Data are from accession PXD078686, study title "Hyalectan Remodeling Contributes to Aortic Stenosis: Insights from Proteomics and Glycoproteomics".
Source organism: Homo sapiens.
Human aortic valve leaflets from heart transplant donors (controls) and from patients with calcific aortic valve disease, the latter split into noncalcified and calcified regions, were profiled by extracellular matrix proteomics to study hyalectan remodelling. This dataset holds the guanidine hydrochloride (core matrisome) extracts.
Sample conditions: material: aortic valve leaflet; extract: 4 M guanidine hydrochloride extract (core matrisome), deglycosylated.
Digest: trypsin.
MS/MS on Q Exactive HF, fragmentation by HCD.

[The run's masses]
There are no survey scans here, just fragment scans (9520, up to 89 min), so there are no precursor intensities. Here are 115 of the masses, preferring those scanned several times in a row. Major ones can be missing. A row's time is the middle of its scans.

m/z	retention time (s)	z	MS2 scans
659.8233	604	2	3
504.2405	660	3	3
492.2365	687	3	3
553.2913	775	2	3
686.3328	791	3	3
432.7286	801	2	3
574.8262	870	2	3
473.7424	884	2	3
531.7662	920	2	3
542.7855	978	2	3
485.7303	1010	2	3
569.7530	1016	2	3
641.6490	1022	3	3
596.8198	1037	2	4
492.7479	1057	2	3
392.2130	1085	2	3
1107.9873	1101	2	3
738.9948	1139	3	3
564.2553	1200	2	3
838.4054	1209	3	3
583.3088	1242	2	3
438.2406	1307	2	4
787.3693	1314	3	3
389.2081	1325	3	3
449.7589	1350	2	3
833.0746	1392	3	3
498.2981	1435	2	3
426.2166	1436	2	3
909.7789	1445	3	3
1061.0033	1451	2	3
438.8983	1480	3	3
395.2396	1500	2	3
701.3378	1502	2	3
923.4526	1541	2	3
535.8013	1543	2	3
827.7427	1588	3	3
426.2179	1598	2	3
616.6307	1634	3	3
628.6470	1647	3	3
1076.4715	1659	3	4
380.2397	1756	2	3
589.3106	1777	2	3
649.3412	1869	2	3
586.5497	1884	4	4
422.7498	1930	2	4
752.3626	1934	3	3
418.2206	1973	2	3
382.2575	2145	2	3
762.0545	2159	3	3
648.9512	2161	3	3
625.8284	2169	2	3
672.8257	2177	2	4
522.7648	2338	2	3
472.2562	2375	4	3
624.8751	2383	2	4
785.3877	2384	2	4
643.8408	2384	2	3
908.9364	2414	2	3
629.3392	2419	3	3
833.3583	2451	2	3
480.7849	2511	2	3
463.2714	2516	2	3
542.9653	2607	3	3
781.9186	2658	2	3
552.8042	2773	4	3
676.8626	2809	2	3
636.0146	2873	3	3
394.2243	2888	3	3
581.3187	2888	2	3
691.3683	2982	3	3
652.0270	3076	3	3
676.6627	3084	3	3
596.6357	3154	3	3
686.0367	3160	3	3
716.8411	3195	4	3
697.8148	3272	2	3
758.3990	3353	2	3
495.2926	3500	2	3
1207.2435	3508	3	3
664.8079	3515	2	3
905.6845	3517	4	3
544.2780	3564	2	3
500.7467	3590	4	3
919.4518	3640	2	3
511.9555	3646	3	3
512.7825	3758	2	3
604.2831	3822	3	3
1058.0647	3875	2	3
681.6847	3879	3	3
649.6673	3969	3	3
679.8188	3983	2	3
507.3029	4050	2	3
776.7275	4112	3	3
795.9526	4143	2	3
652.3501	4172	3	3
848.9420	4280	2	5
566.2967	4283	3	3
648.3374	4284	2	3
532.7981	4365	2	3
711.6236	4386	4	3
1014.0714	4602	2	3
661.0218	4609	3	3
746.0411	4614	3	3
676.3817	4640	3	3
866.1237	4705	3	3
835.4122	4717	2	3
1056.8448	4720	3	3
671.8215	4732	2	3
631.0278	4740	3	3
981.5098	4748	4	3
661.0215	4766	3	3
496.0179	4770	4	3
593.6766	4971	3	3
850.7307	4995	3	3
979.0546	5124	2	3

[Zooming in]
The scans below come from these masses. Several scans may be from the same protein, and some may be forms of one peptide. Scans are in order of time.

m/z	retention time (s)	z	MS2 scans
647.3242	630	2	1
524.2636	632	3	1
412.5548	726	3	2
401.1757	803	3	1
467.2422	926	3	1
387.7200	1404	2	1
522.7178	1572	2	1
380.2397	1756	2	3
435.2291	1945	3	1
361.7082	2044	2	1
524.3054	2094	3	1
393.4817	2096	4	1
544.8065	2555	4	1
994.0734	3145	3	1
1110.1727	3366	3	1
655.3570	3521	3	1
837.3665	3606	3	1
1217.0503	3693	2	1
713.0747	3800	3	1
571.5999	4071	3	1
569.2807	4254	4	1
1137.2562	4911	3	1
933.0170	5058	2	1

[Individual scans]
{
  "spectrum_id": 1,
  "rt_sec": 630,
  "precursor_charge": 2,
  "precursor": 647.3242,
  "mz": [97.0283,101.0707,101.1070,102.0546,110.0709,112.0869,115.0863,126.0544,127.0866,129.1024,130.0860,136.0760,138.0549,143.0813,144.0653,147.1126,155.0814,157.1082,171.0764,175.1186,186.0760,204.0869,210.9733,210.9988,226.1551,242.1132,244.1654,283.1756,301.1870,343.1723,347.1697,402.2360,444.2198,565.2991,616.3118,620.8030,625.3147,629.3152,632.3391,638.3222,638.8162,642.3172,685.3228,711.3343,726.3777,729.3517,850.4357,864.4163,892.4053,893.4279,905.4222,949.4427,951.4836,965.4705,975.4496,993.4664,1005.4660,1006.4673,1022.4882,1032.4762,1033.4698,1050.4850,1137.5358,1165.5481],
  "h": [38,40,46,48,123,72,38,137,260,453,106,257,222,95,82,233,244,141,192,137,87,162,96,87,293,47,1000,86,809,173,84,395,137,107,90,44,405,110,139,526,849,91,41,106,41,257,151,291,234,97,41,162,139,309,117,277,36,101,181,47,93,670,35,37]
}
First choice: RGETPTSYTGPK
ID confidence: near certain, 99%
Interpreted peaks:
101.1070	K immonium
102.0546	E immonium
112.0869	R-17 immonium
127.0866	internal GP-28
129.1024	y1-18
130.0860	y1-17
136.0760	Y immonium
147.1126	y1
155.0814	internal GP
226.1551	y2-18
244.1654	y2
283.1756	y3-18
301.1870	y3
343.1723	b3
402.2360	y4
444.2198	b4
565.2991	y5
638.3222	precursor-18^2
638.8162	precursor-17^2
642.3172	b6
711.3343	b7-18
729.3517	b7
850.4357	y8
864.4163	a8
892.4053	b8
951.4836	y9
965.4705	a9
975.4496	b9-18
993.4664	b9
1022.4882	a10
1032.4762	b10-18
1033.4698	b10-17
1050.4850	b10
1137.5358	y11

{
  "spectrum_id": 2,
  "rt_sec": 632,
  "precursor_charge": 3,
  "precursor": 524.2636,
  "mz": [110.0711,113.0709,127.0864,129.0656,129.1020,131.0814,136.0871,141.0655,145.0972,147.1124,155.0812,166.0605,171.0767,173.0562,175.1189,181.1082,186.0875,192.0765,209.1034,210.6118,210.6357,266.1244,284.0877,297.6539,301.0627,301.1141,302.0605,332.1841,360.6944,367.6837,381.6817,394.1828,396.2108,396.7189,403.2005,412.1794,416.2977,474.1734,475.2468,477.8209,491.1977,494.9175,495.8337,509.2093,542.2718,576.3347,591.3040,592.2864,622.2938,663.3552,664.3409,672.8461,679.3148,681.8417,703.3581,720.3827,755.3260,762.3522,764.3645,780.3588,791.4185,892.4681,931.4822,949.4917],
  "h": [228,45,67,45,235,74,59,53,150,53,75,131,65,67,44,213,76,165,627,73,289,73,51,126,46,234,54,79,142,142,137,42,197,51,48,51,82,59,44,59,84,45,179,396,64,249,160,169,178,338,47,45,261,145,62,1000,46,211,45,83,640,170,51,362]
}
First choice: AHGQDLGTAGSC(cam)LRK
ID confidence: near certain, 99%
Interpreted peaks:
110.0711	H immonium
129.0656	internal AG
129.1020	y1-18
147.1124	y1
181.1082	a2
186.0875	internal GQ
209.1034	b2
266.1244	b3
301.1141	internal GQD
332.1841	y5^2
360.6944	y6^2
381.6817	b8-18^2
394.1828	b4
396.2108	y7^2
416.2977	y3
475.2468	y9^2
491.1977	b5-18
509.2093	b5
622.2938	b6
663.3552	y5
679.3148	b7
681.8417	y13^2
703.3581	y6-17
720.3827	y6
762.3522	b8-18
780.3588	b8
791.4185	y7
892.4681	y8
931.4822	y9-18
949.4917	y9

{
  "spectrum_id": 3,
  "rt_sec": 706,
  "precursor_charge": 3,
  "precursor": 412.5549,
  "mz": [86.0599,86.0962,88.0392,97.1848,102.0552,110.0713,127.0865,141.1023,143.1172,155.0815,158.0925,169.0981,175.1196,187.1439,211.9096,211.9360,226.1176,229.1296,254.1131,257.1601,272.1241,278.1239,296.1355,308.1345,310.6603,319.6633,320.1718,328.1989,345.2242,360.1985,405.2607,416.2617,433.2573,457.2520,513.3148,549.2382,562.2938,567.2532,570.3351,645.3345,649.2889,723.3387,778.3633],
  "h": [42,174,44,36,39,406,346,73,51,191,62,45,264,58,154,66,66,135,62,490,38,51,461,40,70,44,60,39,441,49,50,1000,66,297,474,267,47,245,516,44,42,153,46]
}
First choice: not identified

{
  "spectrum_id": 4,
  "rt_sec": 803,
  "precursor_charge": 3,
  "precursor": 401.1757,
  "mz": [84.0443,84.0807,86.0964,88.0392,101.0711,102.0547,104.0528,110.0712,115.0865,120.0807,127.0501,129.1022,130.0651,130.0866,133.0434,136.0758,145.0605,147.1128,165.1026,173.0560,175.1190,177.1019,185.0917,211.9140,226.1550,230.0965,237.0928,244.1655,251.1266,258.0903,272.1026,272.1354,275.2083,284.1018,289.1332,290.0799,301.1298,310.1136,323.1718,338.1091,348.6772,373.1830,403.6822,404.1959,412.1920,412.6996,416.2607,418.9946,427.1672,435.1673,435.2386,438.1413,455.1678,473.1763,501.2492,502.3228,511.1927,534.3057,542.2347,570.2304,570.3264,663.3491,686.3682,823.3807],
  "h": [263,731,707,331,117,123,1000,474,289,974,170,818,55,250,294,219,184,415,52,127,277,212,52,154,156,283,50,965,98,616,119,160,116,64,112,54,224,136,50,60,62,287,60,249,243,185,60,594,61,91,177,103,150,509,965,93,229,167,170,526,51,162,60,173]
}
First choice: YHGDPMPC(cam)PK
ID confidence: near certain, 99%
Interpreted peaks:
84.0807	K-17 immonium
88.0392	D immonium
104.0528	M immonium
110.0712	H immonium
129.1022	y1-18
130.0866	y1-17
133.0434	C(cam) immonium
136.0758	Y immonium
147.1128	y1
226.1550	y2-18
237.0928	b4^2
244.1655	y2
251.1266	y4^2
301.1298	b2
310.1136	internal HGD
404.1959	y3
455.1678	b4-18
473.1763	b4
501.2492	y4
542.2347	a5
570.2304	b5

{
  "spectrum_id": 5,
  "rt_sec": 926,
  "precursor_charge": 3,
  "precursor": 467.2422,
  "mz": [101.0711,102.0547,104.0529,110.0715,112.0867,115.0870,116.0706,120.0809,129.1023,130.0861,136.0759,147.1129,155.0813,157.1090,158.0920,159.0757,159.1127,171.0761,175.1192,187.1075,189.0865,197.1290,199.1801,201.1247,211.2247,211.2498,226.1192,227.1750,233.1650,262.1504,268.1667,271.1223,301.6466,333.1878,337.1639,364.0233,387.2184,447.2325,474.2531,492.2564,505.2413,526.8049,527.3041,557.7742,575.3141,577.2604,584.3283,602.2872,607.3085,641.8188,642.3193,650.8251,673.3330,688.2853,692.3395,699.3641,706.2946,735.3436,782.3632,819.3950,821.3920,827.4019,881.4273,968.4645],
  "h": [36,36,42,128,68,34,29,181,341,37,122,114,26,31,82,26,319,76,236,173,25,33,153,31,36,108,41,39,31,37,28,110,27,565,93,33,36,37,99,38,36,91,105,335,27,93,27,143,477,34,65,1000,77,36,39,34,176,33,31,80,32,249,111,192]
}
First choice: VSVMRPQPGDTGR
ID confidence: near certain, 99%
Interpreted peaks:
101.0711	Q immonium
104.0529	M immonium
112.0867	R-17 immonium
155.0813	internal PG
157.1090	y1-18
158.0920	y1-17
159.0757	internal TG
159.1127	a2
175.1192	y1
187.1075	b2
226.1192	internal PQ
268.1667	b3-18
301.6466	y6^2
333.1878	y3
387.2184	internal VMR
492.2564	y9^2
505.2413	y5
557.7742	y10^2
602.2872	y6
607.3085	y11^2
641.8188	y12-18^2
642.3193	y12-17^2
650.8251	y12^2
827.4019	y8

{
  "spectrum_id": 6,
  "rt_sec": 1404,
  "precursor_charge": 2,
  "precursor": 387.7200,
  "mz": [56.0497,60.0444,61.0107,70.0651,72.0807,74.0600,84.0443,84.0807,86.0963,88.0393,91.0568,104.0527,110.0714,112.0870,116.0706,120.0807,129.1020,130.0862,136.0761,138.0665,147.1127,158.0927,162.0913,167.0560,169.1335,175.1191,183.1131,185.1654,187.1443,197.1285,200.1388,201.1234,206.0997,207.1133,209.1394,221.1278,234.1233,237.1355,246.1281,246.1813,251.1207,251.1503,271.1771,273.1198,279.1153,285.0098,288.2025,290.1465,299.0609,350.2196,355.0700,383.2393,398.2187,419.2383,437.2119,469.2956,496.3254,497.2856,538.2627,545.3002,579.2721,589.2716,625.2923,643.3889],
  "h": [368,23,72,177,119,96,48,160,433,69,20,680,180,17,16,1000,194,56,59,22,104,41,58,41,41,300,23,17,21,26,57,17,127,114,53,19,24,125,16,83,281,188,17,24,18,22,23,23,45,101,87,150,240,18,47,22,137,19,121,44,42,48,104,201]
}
First choice: KAAEEVK
ID confidence: toss-up, 50%
Competing matches: KAEEAVK (long shot, 10%); none of these (toss-up, 40%)
Different peptides fit this precursor.
Interpreted peaks for the first candidate:
72.0807	V immonium
84.0443	E-18 immonium
84.0807	K-17 immonium
129.1020	y1-18
130.0862	y1-17
147.1127	y1
183.1131	b2-17
200.1388	b2
246.1813	y2
271.1771	b3

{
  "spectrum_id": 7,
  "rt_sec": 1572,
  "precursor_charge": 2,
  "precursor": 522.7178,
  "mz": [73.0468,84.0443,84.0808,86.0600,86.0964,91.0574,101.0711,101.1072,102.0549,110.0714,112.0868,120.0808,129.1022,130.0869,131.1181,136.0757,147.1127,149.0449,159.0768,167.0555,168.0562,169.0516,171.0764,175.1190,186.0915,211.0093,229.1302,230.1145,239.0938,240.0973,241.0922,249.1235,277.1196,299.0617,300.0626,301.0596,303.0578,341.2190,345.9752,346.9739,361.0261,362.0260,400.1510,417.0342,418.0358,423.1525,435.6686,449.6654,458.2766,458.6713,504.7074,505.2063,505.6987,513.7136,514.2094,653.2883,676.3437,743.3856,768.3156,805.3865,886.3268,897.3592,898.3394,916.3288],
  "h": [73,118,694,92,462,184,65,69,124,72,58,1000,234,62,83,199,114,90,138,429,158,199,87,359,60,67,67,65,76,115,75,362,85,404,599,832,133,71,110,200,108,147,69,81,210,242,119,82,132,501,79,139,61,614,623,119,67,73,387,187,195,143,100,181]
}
First choice: FEDESFDR
ID confidence: near certain, 98%
Interpreted peaks:
84.0443	E-18 immonium
102.0549	E immonium
112.0868	R-17 immonium
120.0808	F immonium
175.1190	y1
249.1235	a2
277.1196	b2
513.7136	precursor-18^2
514.2094	precursor-17^2
653.2883	y5
768.3156	y6
897.3592	y7

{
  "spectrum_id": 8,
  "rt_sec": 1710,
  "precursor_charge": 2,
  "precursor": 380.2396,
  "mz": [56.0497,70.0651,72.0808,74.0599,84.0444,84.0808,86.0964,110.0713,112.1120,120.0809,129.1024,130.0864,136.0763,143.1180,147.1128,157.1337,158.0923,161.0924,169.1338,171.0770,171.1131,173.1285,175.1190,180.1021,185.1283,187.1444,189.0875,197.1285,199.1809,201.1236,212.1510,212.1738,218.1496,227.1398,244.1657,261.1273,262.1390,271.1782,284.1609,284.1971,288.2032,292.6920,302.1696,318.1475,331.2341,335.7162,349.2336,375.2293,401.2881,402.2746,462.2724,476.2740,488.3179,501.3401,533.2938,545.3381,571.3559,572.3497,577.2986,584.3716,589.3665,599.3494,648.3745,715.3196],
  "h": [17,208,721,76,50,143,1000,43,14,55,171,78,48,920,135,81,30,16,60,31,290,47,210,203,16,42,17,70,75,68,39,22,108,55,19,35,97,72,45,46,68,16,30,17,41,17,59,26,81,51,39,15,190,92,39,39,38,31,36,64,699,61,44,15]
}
First choice: VALSTLR
ID confidence: likely, 80%
Competing matches: LGLSKNK (long shot, 5%); none of these (long shot, 15%)
Different peptides fit this precursor.
Interpreted peaks for the first candidate:
72.0808	V immonium
74.0599	T immonium
86.0964	L/I immonium
143.1180	a2
157.1337	internal AL-28
158.0923	y1-17
161.0924	internal ST-28
171.0770	internal ST-18
171.1131	b2
173.1285	internal LS-28
175.1190	y1
185.1283	internal AL
189.0875	internal ST
201.1236	internal LS
271.1782	y2-17
284.1609	internal LST-18
284.1971	b3
288.2032	y2
302.1696	internal LST
571.3559	y5-18
589.3665	y5
Looks chimeric with: LM(ox)VALAK (2+), giving y1 147.1128, y2 218.1496, b2 261.1273, y3 331.2341, y4 402.2746, y5 501.3401, y6 648.3745

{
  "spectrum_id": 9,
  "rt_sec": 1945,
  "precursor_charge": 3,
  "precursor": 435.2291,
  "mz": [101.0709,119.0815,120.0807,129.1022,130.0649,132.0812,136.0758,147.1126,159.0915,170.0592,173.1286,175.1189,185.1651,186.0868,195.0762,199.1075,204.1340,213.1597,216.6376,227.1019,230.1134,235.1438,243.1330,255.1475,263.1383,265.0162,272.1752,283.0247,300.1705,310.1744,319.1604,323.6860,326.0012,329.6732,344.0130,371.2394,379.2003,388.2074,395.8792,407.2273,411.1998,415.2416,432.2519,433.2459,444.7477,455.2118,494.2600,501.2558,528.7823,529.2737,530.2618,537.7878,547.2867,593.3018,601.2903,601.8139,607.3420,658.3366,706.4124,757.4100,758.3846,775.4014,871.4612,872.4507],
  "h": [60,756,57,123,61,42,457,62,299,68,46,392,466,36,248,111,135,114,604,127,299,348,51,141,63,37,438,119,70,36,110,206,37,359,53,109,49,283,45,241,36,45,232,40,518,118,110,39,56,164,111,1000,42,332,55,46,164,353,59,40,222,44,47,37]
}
First choice: TQWIEVDTRR
ID confidence: near certain, 99%
Interpreted peaks:
101.0709	Q immonium
159.0915	W immonium
175.1189	y1
216.6376	y3^2
230.1134	b2
243.1330	internal IE
272.1752	internal WI-28
300.1705	internal WI
323.6860	y5^2
379.2003	y6-18^2
388.2074	y6^2
415.2416	y3-17
444.7477	y7^2
528.7823	y8-18^2
529.2737	b4
530.2618	y4-17
537.7878	y8^2
547.2867	y4
593.3018	y9-17^2
601.8139	y9^2
757.4100	y6-18
758.3846	y6-17
775.4014	y6
871.4612	y7-17

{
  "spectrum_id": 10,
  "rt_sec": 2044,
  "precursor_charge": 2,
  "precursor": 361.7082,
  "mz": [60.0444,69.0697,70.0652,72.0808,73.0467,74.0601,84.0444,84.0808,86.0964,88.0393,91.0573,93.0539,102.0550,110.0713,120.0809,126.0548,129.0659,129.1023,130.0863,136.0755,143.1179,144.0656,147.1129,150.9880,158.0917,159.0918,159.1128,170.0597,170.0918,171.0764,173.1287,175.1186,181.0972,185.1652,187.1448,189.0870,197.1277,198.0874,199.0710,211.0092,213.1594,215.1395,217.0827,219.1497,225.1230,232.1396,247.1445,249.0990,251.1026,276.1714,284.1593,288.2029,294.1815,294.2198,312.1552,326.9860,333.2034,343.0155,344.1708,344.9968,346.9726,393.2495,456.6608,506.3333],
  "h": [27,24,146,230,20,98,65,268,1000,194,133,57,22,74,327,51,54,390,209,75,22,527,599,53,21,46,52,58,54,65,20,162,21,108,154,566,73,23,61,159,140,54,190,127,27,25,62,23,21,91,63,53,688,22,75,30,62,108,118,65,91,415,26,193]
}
First choice: TSTSKAK
ID confidence: toss-up, 60%
Competing matches: none of these (toss-up, 40%)
Interpreted peaks:
60.0444	S immonium
74.0601	a1
84.0808	K-17 immonium
129.1023	y1-18
130.0863	y1-17
147.1129	y1
171.0764	b2-18
189.0870	b2

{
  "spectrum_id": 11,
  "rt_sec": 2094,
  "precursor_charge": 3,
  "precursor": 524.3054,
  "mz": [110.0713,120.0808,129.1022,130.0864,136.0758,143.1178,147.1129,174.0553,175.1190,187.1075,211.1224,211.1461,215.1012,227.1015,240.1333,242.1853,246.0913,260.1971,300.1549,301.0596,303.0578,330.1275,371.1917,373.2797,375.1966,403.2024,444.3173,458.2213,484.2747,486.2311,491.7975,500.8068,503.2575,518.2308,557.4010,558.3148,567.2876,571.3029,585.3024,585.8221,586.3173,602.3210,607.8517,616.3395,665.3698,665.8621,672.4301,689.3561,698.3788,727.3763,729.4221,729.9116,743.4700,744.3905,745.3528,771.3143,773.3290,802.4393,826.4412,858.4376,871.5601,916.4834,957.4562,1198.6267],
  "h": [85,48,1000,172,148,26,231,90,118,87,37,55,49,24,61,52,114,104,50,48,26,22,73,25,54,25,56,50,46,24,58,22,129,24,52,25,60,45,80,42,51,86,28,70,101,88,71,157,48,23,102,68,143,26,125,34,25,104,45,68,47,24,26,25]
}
First choice: IKDVDEKADIALIK
ID confidence: near certain, 99%
Interpreted peaks:
129.1022	y1-18
130.0864	y1-17
147.1129	y1
242.1853	b2
260.1971	y2
300.1549	internal ADI
330.1275	internal DVD
371.1917	internal ADIA
373.2797	y3
444.3173	y4
458.2213	internal KDVD
491.7975	y9-18^2
500.8068	y9^2
557.4010	y5
558.3148	y10^2
571.3029	b5
607.8517	y11^2
665.3698	y12^2
672.4301	y6
729.4221	y13^2
743.4700	y7
871.5601	y8
1198.6267	b11

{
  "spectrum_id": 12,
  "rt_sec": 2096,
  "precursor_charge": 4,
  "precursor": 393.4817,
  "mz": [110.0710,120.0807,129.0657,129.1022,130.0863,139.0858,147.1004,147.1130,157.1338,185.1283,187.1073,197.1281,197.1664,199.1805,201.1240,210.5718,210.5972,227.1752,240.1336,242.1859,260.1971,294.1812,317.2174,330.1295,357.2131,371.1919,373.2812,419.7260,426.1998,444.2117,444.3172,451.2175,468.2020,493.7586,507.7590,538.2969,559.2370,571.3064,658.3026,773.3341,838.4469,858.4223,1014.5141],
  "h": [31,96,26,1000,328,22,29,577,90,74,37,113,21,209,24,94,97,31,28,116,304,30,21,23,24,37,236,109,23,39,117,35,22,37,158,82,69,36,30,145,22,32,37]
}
The same neutral mass as scan 11, in a different charge state and at about the same time. The peaks in common include that scan's b2, b5, y1, y2, y3 and y4.
First choice: IKDVDEKADIALIK
ID confidence: near certain, 99%
Interpreted peaks:
129.1022	y1-18
130.0863	y1-17
147.1130	y1
157.1338	internal IA-28
185.1283	internal IA
199.1805	internal LI-28
227.1752	internal LI
242.1859	b2
260.1971	y2
330.1295	internal DVD
357.2131	b3
371.1919	internal ADIA
373.2812	y3
444.2117	internal DEKA
444.3172	y4
507.7590	b9^2
571.3064	b5
1014.5141	b9

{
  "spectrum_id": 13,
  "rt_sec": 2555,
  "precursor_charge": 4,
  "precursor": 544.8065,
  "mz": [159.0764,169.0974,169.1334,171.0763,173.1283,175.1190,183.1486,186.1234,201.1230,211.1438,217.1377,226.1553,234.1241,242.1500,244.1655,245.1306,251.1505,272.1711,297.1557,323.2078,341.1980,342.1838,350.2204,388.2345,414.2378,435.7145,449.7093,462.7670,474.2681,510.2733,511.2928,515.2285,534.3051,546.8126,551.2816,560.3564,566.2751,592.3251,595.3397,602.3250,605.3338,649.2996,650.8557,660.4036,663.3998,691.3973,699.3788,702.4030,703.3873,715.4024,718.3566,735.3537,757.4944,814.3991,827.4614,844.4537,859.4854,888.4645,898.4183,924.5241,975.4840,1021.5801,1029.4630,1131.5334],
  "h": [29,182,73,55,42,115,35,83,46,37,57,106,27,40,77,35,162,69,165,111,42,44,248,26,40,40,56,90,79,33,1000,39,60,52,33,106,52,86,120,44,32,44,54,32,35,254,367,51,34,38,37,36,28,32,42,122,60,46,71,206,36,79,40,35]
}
First choice: LHVPLMPAQPAPPKPQPTTR
ID confidence: near certain, 99%
Interpreted peaks:
169.0974	internal PA
175.1190	y1
183.1486	internal PL-28
211.1438	internal PL
217.1377	internal LM-28
226.1553	internal PK
245.1306	internal LM
251.1505	b2
297.1557	internal PAQ
323.2078	internal PPK
341.1980	y9^3
342.1838	internal PLM
350.2204	b3
414.2378	y7^2
462.7670	y8^2
474.2681	y4
510.2733	internal PLMPA
511.2928	y9^2
546.8126	y10^2
560.3564	b5
595.3397	y11^2
602.3250	y5
650.8557	y12-17^2
663.3998	a6
691.3973	b6
699.3788	y6
859.4854	b8
924.5241	y8
1021.5801	y9

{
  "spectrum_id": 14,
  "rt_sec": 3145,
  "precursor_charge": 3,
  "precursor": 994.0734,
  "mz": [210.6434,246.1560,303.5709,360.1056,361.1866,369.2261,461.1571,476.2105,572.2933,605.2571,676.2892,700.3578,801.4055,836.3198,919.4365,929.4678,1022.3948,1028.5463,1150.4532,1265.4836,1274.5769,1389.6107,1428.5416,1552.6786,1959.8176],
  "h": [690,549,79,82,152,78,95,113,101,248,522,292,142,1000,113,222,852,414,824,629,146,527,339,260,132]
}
First choice: GRLNMQTGATEDDYYDGAWC(cam)AEDDAR
ID confidence: near certain, 99%
Interpreted peaks:
246.1560	y2
360.1056	internal EDD
361.1866	y3
476.2105	y4
572.2933	b5
605.2571	y5
676.2892	y6
700.3578	b6
801.4055	b7
836.3198	y7
929.4678	b9
1022.3948	y8
1150.4532	y10
1265.4836	y11
1274.5769	b12
1389.6107	b13
1428.5416	y12
1552.6786	b14

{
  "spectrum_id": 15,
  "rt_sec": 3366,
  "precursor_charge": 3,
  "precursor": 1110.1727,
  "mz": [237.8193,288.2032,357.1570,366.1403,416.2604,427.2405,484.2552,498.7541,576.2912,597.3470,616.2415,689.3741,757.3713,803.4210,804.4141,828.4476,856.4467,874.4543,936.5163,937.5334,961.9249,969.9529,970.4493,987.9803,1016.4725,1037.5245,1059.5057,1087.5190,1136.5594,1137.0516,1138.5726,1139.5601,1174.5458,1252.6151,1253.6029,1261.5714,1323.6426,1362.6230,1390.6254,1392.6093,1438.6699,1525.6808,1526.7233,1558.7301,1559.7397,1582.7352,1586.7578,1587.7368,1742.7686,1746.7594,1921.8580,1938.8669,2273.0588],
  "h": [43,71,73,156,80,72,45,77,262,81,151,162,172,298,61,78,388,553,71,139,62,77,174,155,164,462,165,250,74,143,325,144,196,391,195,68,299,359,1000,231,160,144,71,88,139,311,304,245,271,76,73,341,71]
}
First choice: RAQAGLC(cam)VC(cam)ASSEPVC(cam)GSDANTYANLC(cam)QLR
ID confidence: near certain, 99%
Interpreted peaks:
288.2032	y2
357.1570	internal PVC(cam)
416.2604	y3
427.2405	b4
484.2552	b5
576.2912	y4
597.3470	b6
616.2415	internal PVC(cam)GSD
689.3741	y5
757.3713	b7
803.4210	y6
828.4476	a8
856.4467	b8
874.4543	y7
969.9529	y17^2
970.4493	y17^2 M+1
1016.4725	b9
1037.5245	y8
1087.5190	b10
1138.5726	y9
1174.5458	b11
1252.6151	y10
1261.5714	b12
1323.6426	y11
1362.6230	a13
1390.6254	b13
1438.6699	y12
1525.6808	y13
1582.7352	y14
1586.7578	b15
1742.7686	y15
1746.7594	b16
1921.8580	y17-17
1938.8669	y17

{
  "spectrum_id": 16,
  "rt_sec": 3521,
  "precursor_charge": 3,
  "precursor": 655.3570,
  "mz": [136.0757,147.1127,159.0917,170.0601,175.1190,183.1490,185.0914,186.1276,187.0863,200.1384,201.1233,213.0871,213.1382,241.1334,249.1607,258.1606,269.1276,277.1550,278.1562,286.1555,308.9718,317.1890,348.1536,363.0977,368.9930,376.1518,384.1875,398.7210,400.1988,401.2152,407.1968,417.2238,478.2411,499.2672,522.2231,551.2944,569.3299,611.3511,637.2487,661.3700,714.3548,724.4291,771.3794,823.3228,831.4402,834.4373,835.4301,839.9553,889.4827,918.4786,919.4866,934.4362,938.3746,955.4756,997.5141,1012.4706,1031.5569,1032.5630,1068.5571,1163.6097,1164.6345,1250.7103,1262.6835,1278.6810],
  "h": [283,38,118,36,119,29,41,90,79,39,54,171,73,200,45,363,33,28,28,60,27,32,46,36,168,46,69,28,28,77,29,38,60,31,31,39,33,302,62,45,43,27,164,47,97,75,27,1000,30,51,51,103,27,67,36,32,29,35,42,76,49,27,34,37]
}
First choice: WVPYRVPNNNLPIPER
ID confidence: near certain, 99%
Interpreted peaks:
136.0757	Y immonium
159.0917	W immonium
175.1190	y1
258.1606	a2
286.1555	b2
384.1875	y3-17
401.2152	y3
417.2238	internal PYR
611.3511	y5
724.4291	y6
831.4402	y14-17^2
839.9553	y14^2
889.4827	y15^2
1163.6097	y10
1262.6835	y11

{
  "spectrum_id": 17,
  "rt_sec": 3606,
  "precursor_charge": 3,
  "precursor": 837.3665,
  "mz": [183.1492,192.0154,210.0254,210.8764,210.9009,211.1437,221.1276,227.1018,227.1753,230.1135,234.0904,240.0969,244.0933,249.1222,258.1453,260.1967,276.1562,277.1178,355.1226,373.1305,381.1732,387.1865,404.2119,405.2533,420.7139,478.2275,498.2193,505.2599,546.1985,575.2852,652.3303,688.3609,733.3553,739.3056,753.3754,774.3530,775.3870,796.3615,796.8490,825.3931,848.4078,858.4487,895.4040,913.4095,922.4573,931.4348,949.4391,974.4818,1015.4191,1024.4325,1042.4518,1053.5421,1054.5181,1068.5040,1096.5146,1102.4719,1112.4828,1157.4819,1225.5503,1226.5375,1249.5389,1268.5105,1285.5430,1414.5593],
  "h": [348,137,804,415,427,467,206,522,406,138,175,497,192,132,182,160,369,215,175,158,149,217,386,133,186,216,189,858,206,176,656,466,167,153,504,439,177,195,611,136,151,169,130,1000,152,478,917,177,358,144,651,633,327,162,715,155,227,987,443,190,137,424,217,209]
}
First choice: LPPPPGEC(cam)TFEQDEC(cam)TFTQEK
ID confidence: near certain, 98%
Interpreted peaks:
183.1492	a2
211.1437	b2
221.1276	internal TF-28
230.1135	internal TQ
244.0933	internal QD
249.1222	internal TF
258.1453	y2-18
276.1562	y2
277.1178	internal FE
387.1865	y3-17
404.2119	y3
405.2533	b4
478.2275	internal TFTQ
505.2599	y4
575.2852	internal PPPPGE
652.3303	y5
688.3609	b7
753.3754	y6
848.4078	b8
895.4040	y7-18
913.4095	y7
931.4348	b9-18
949.4391	b9
1024.4325	y8-18
1042.4518	y8
1096.5146	b10
1157.4819	y9
1225.5503	b11
1268.5105	y10-17
1285.5430	y10
1414.5593	y11

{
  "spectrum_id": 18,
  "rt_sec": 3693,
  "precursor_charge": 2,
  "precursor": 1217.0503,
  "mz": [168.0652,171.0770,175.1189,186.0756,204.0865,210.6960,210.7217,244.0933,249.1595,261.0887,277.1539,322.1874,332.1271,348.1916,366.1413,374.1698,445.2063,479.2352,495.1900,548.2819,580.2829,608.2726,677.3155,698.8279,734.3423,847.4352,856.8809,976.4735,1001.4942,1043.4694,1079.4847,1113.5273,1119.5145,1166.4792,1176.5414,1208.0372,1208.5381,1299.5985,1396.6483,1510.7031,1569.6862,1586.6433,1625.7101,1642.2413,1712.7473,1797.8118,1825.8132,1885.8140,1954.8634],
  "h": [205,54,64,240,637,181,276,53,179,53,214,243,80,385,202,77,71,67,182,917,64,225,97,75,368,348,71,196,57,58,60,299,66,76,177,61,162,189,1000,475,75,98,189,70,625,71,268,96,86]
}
First choice: IYAMEISDNPGEHELGEPEFR
ID confidence: near certain, 99%
Interpreted peaks:
175.1189	y1
249.1595	a2
261.0887	internal ME
277.1539	b2
322.1874	y2
332.1271	internal AME
348.1916	b3
374.1698	internal PEF
479.2352	b4
495.1900	internal YAME
548.2819	y4
580.2829	a5
608.2726	b5
677.3155	y5
698.8279	y12^2
734.3423	y6
847.4352	y7
856.8809	y15^2
976.4735	y8
1043.4694	y18^2
1113.5273	y9
1208.0372	precursor-18^2
1208.5381	precursor-17^2
1299.5985	y11
1396.6483	y12
1510.7031	y13
1625.7101	y14
1712.7473	y15
1825.8132	y16
1885.8140	b17
1954.8634	y17

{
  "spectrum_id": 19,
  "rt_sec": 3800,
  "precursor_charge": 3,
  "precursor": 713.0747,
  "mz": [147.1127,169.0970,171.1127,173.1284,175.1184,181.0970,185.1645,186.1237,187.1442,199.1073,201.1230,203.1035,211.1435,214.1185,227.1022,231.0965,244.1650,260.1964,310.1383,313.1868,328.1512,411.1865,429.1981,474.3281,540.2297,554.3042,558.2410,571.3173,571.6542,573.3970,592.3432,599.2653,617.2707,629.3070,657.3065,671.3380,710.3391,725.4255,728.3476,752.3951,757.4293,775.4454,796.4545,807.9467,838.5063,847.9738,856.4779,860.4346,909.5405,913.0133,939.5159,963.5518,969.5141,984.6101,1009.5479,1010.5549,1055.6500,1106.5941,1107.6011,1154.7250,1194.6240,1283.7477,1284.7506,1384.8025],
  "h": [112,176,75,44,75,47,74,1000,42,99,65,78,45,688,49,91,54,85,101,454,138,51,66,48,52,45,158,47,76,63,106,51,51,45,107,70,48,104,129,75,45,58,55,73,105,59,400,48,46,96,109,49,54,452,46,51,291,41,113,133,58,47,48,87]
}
First choice: NVVLPTETEVAPAKDVTLLK
ID confidence: near certain, 99%
Interpreted peaks:
147.1127	y1
169.0970	internal AP
171.1127	internal VA
173.1284	internal VT-28
181.0970	internal PT-18
186.1237	a2
187.1442	y3^2
199.1073	internal PT
201.1230	internal VT
203.1035	internal TE-28
211.1435	internal LP
214.1185	b2
231.0965	internal TE
260.1964	y2
310.1383	internal PTE-18
313.1868	b3
328.1512	internal PTE
429.1981	internal PTET
474.3281	y4
558.2410	internal PTETE
573.3970	y5
657.3065	internal PTETEV
757.4293	y14^2
807.9467	y15^2
856.4779	y16^2
913.0133	y17^2
939.5159	b18^2
984.6101	y9
1055.6500	y10
1154.7250	y11
1283.7477	y12
1284.7506	y12 M+1
1384.8025	y13

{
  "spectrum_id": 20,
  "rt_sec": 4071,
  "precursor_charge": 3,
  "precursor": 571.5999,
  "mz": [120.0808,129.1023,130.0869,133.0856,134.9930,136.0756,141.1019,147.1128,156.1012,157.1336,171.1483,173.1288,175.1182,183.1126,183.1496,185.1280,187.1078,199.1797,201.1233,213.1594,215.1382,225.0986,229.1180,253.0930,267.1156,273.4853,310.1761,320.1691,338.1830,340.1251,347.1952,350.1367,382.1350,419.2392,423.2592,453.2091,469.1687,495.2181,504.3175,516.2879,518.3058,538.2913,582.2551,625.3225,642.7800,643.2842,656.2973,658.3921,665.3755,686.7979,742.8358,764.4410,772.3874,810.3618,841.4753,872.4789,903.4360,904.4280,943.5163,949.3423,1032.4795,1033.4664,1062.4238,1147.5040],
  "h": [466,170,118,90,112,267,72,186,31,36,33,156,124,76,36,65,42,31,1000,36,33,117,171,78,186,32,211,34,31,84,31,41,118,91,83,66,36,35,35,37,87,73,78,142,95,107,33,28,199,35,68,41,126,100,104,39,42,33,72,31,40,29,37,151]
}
First choice: DLISHDEMFSDIYK
ID confidence: near certain, 99%
Interpreted peaks:
120.0808	F immonium
129.1023	y1-18
130.0869	y1-17
136.0756	Y immonium
147.1128	y1
201.1233	a2
225.0986	internal SH
229.1180	b2
253.0930	internal HD
310.1761	y2
320.1691	internal ISH-18
338.1830	internal ISH
340.1251	internal SHD
350.1367	internal FSD
382.1350	internal HDE
423.2592	y3
453.2091	internal ISHD
469.1687	internal SHDE
538.2913	y4
625.3225	y5
642.7800	y10^2
643.2842	y10^2 M+1
742.8358	y12^2
772.3874	y6
810.3618	b7
903.4360	y7
1032.4795	y8
1147.5040	y9

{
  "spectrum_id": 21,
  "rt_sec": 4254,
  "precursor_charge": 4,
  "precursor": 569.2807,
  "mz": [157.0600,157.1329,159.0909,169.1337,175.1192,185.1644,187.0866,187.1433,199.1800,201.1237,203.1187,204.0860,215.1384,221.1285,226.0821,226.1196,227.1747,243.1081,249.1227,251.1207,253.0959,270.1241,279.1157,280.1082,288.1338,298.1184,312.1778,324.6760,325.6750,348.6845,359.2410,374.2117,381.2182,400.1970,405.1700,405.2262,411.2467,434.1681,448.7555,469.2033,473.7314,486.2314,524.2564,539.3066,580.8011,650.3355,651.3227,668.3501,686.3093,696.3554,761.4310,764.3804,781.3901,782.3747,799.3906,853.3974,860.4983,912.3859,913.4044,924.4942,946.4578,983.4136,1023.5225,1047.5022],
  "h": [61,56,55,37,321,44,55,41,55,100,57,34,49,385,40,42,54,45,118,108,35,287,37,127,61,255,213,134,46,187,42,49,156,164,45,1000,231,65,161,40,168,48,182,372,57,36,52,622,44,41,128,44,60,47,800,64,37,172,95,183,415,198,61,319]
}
First choice: EWENNKEALLTFMEQVHR
ID confidence: near certain, 99%
Interpreted peaks:
159.0909	W immonium
175.1192	y1
187.1433	internal LT-28
199.1800	internal LL-28
215.1384	internal LT
221.1285	internal TF-28
227.1747	internal LL
249.1227	internal TF
251.1207	internal FM-28
279.1157	internal FM
288.1338	a2
298.1184	b2-18
312.1778	y2
325.6750	y5-18^2
400.1970	y6^2
411.2467	y3
473.7314	y7^2
486.2314	internal ENNK
524.2564	y8^2
539.3066	y4
580.8011	y9^2
650.3355	y5-18
651.3227	y5-17
668.3501	y5
799.3906	y6
912.3859	b7-18
946.4578	y7
983.4136	b8-18
1047.5022	y8

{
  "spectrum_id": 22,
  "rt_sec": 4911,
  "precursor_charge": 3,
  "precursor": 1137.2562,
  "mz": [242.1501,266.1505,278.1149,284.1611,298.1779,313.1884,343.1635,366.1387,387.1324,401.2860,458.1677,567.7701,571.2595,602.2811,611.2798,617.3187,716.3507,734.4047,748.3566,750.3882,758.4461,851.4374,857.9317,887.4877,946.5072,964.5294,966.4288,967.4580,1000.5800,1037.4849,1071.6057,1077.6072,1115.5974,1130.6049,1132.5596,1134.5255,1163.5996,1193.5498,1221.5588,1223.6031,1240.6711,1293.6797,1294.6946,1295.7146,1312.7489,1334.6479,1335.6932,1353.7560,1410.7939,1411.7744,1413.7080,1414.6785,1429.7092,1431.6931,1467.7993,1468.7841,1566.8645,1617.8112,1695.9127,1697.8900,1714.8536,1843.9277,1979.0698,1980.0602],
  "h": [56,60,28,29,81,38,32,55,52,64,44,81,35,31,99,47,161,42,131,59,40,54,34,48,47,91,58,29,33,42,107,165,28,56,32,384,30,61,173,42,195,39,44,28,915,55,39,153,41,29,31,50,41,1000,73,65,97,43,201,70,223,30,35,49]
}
First choice: SQGLNLHTLLYLGGVEPSVPLSPATN(deam)MSAHFR picked at isotope +2
ID confidence: very likely, 90%
Interpreted peaks:
266.1505	internal PSV-18
284.1611	internal PSV
298.1779	internal PLS
343.1635	internal GGVE
617.3187	y5
734.4047	b14^2
748.3566	y6
750.3882	b7
851.4374	b8
946.5072	b9-18
964.5294	b9
1077.6072	b10
1240.6711	b11
1353.7560	b12
1410.7939	b13
1429.7092	y13
1467.7993	b14
1566.8645	b15
1695.9127	b16
1979.0698	b19
1980.0602	b19 M+1

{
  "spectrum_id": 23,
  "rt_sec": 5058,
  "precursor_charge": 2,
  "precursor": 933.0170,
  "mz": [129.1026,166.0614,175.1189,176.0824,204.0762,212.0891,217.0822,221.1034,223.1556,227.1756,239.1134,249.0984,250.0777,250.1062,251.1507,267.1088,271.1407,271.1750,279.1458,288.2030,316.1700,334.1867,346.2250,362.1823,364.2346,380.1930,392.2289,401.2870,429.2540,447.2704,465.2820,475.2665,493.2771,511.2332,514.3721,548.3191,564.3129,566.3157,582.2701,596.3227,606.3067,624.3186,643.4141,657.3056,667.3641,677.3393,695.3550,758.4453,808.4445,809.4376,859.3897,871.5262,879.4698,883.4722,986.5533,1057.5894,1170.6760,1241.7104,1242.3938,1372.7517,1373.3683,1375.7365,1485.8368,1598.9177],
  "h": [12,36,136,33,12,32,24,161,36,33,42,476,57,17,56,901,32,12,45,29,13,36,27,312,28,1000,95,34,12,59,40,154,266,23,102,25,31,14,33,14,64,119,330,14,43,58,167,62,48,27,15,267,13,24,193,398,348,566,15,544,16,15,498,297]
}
First choice: EHLLMALADLDELLIR
ID confidence: near certain, 99%
Interpreted peaks:
175.1189	y1
223.1556	internal HL-28
227.1756	internal LL
239.1134	a2
249.0984	b2-18
251.1507	internal HL
267.1088	b2
271.1750	y2-17
288.2030	y2
316.1700	internal LMA
362.1823	b3-18
364.2346	internal HLL
380.1930	b3
401.2870	y3
429.2540	internal LLMA
465.2820	a4
475.2665	b4-18
493.2771	b4
514.3721	y4
596.3227	a5
606.3067	b5-18
624.3186	b5
643.4141	y5
667.3641	a6
677.3393	b6-18
695.3550	b6
758.4453	y6
808.4445	b7
871.5262	y7
879.4698	b8
986.5533	y8
1057.5894	y9
1170.6760	y10
1241.7104	y11
1372.7517	y12
1485.8368	y13
1598.9177	y14

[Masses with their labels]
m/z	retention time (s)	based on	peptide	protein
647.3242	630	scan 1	RGETPTSYTGPK	MAMDC2
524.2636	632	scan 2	AHGQDLGTAGSC(cam)LRK	COL4A1
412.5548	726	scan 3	unlabelled	-
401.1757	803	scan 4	YHGDPMPC(cam)PK	C1S
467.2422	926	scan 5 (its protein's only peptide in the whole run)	VSVMRPQPGDTGR	ANTXR1 (rests on one peptide)
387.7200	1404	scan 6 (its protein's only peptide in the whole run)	KAAEEVK (only a guess)	DPY19L1, if the peptide is right (rests on one peptide)
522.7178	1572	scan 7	FEDESFDR	MAMDC2
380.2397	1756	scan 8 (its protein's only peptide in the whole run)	VALSTLR (uncertain)	RPP40, if the peptide is right (rests on one peptide)
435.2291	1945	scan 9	TQWIEVDTRR	AEBP1
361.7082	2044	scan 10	TSTSKAK (uncertain)	MAP4, if the peptide is right
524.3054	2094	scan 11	IKDVDEKADIALIK	HTRA1
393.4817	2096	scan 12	IKDVDEKADIALIK	HTRA1
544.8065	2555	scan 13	LHVPLMPAQPAPPKPQPTTR	F12
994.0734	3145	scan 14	GRLNMQTGATEDDYYDGAWC(cam)AEDDAR	AEBP1
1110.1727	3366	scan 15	RAQAGLC(cam)VC(cam)ASSEPVC(cam)GSDANTYANLC(cam)QLR	HTRA1
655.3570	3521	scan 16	WVPYRVPNNNLPIPER	AEBP1
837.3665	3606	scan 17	LPPPPGEC(cam)TFEQDEC(cam)TFTQEK	MAMDC2
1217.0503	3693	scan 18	IYAMEISDNPGEHELGEPEFR	AEBP1
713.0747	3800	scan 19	NVVLPTETEVAPAKDVTLLK	MAP4
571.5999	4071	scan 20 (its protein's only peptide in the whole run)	DLISHDEMFSDIYK	TPT1 (rests on one peptide)
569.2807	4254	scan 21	EWENNKEALLTFMEQVHR	AEBP1
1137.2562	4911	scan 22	SQGLNLHTLLYLGGVEPSVPLSPATN(deam)MSAHFR picked at isotope +2	HSPG2
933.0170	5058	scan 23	EHLLMALADLDELLIR	HSPG2

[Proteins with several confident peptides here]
- Scans 1, 7 and 17: 3 peptides of MAM domain-containing protein 2 (MAMDC2, Q7Z304). These scans cover residues 106-113, 502-522 and 532-543 of its 686 residues.
- Scans 9, 14, 16, 18 and 21: 5 peptides of Adipocyte enhancer-binding protein 1 (AEBP1, Q8IUX7). These scans cover residues 415-450, 599-619, 717-732 and 889-906 of its 1158 residues.
- Scans 11, 12 and 15: 2 peptides of Serine protease HTRA1 (HTRA1, Q92743). These scans cover residues 104-133 and 242-255 of its 480 residues.
- Scans 22 and 23: 2 peptides of Basement membrane-specific heparan sulfate proteoglycan core protein (HSPG2, P98160). These scans cover residues 1479-1494 and 4043-4074 of its 4391 residues.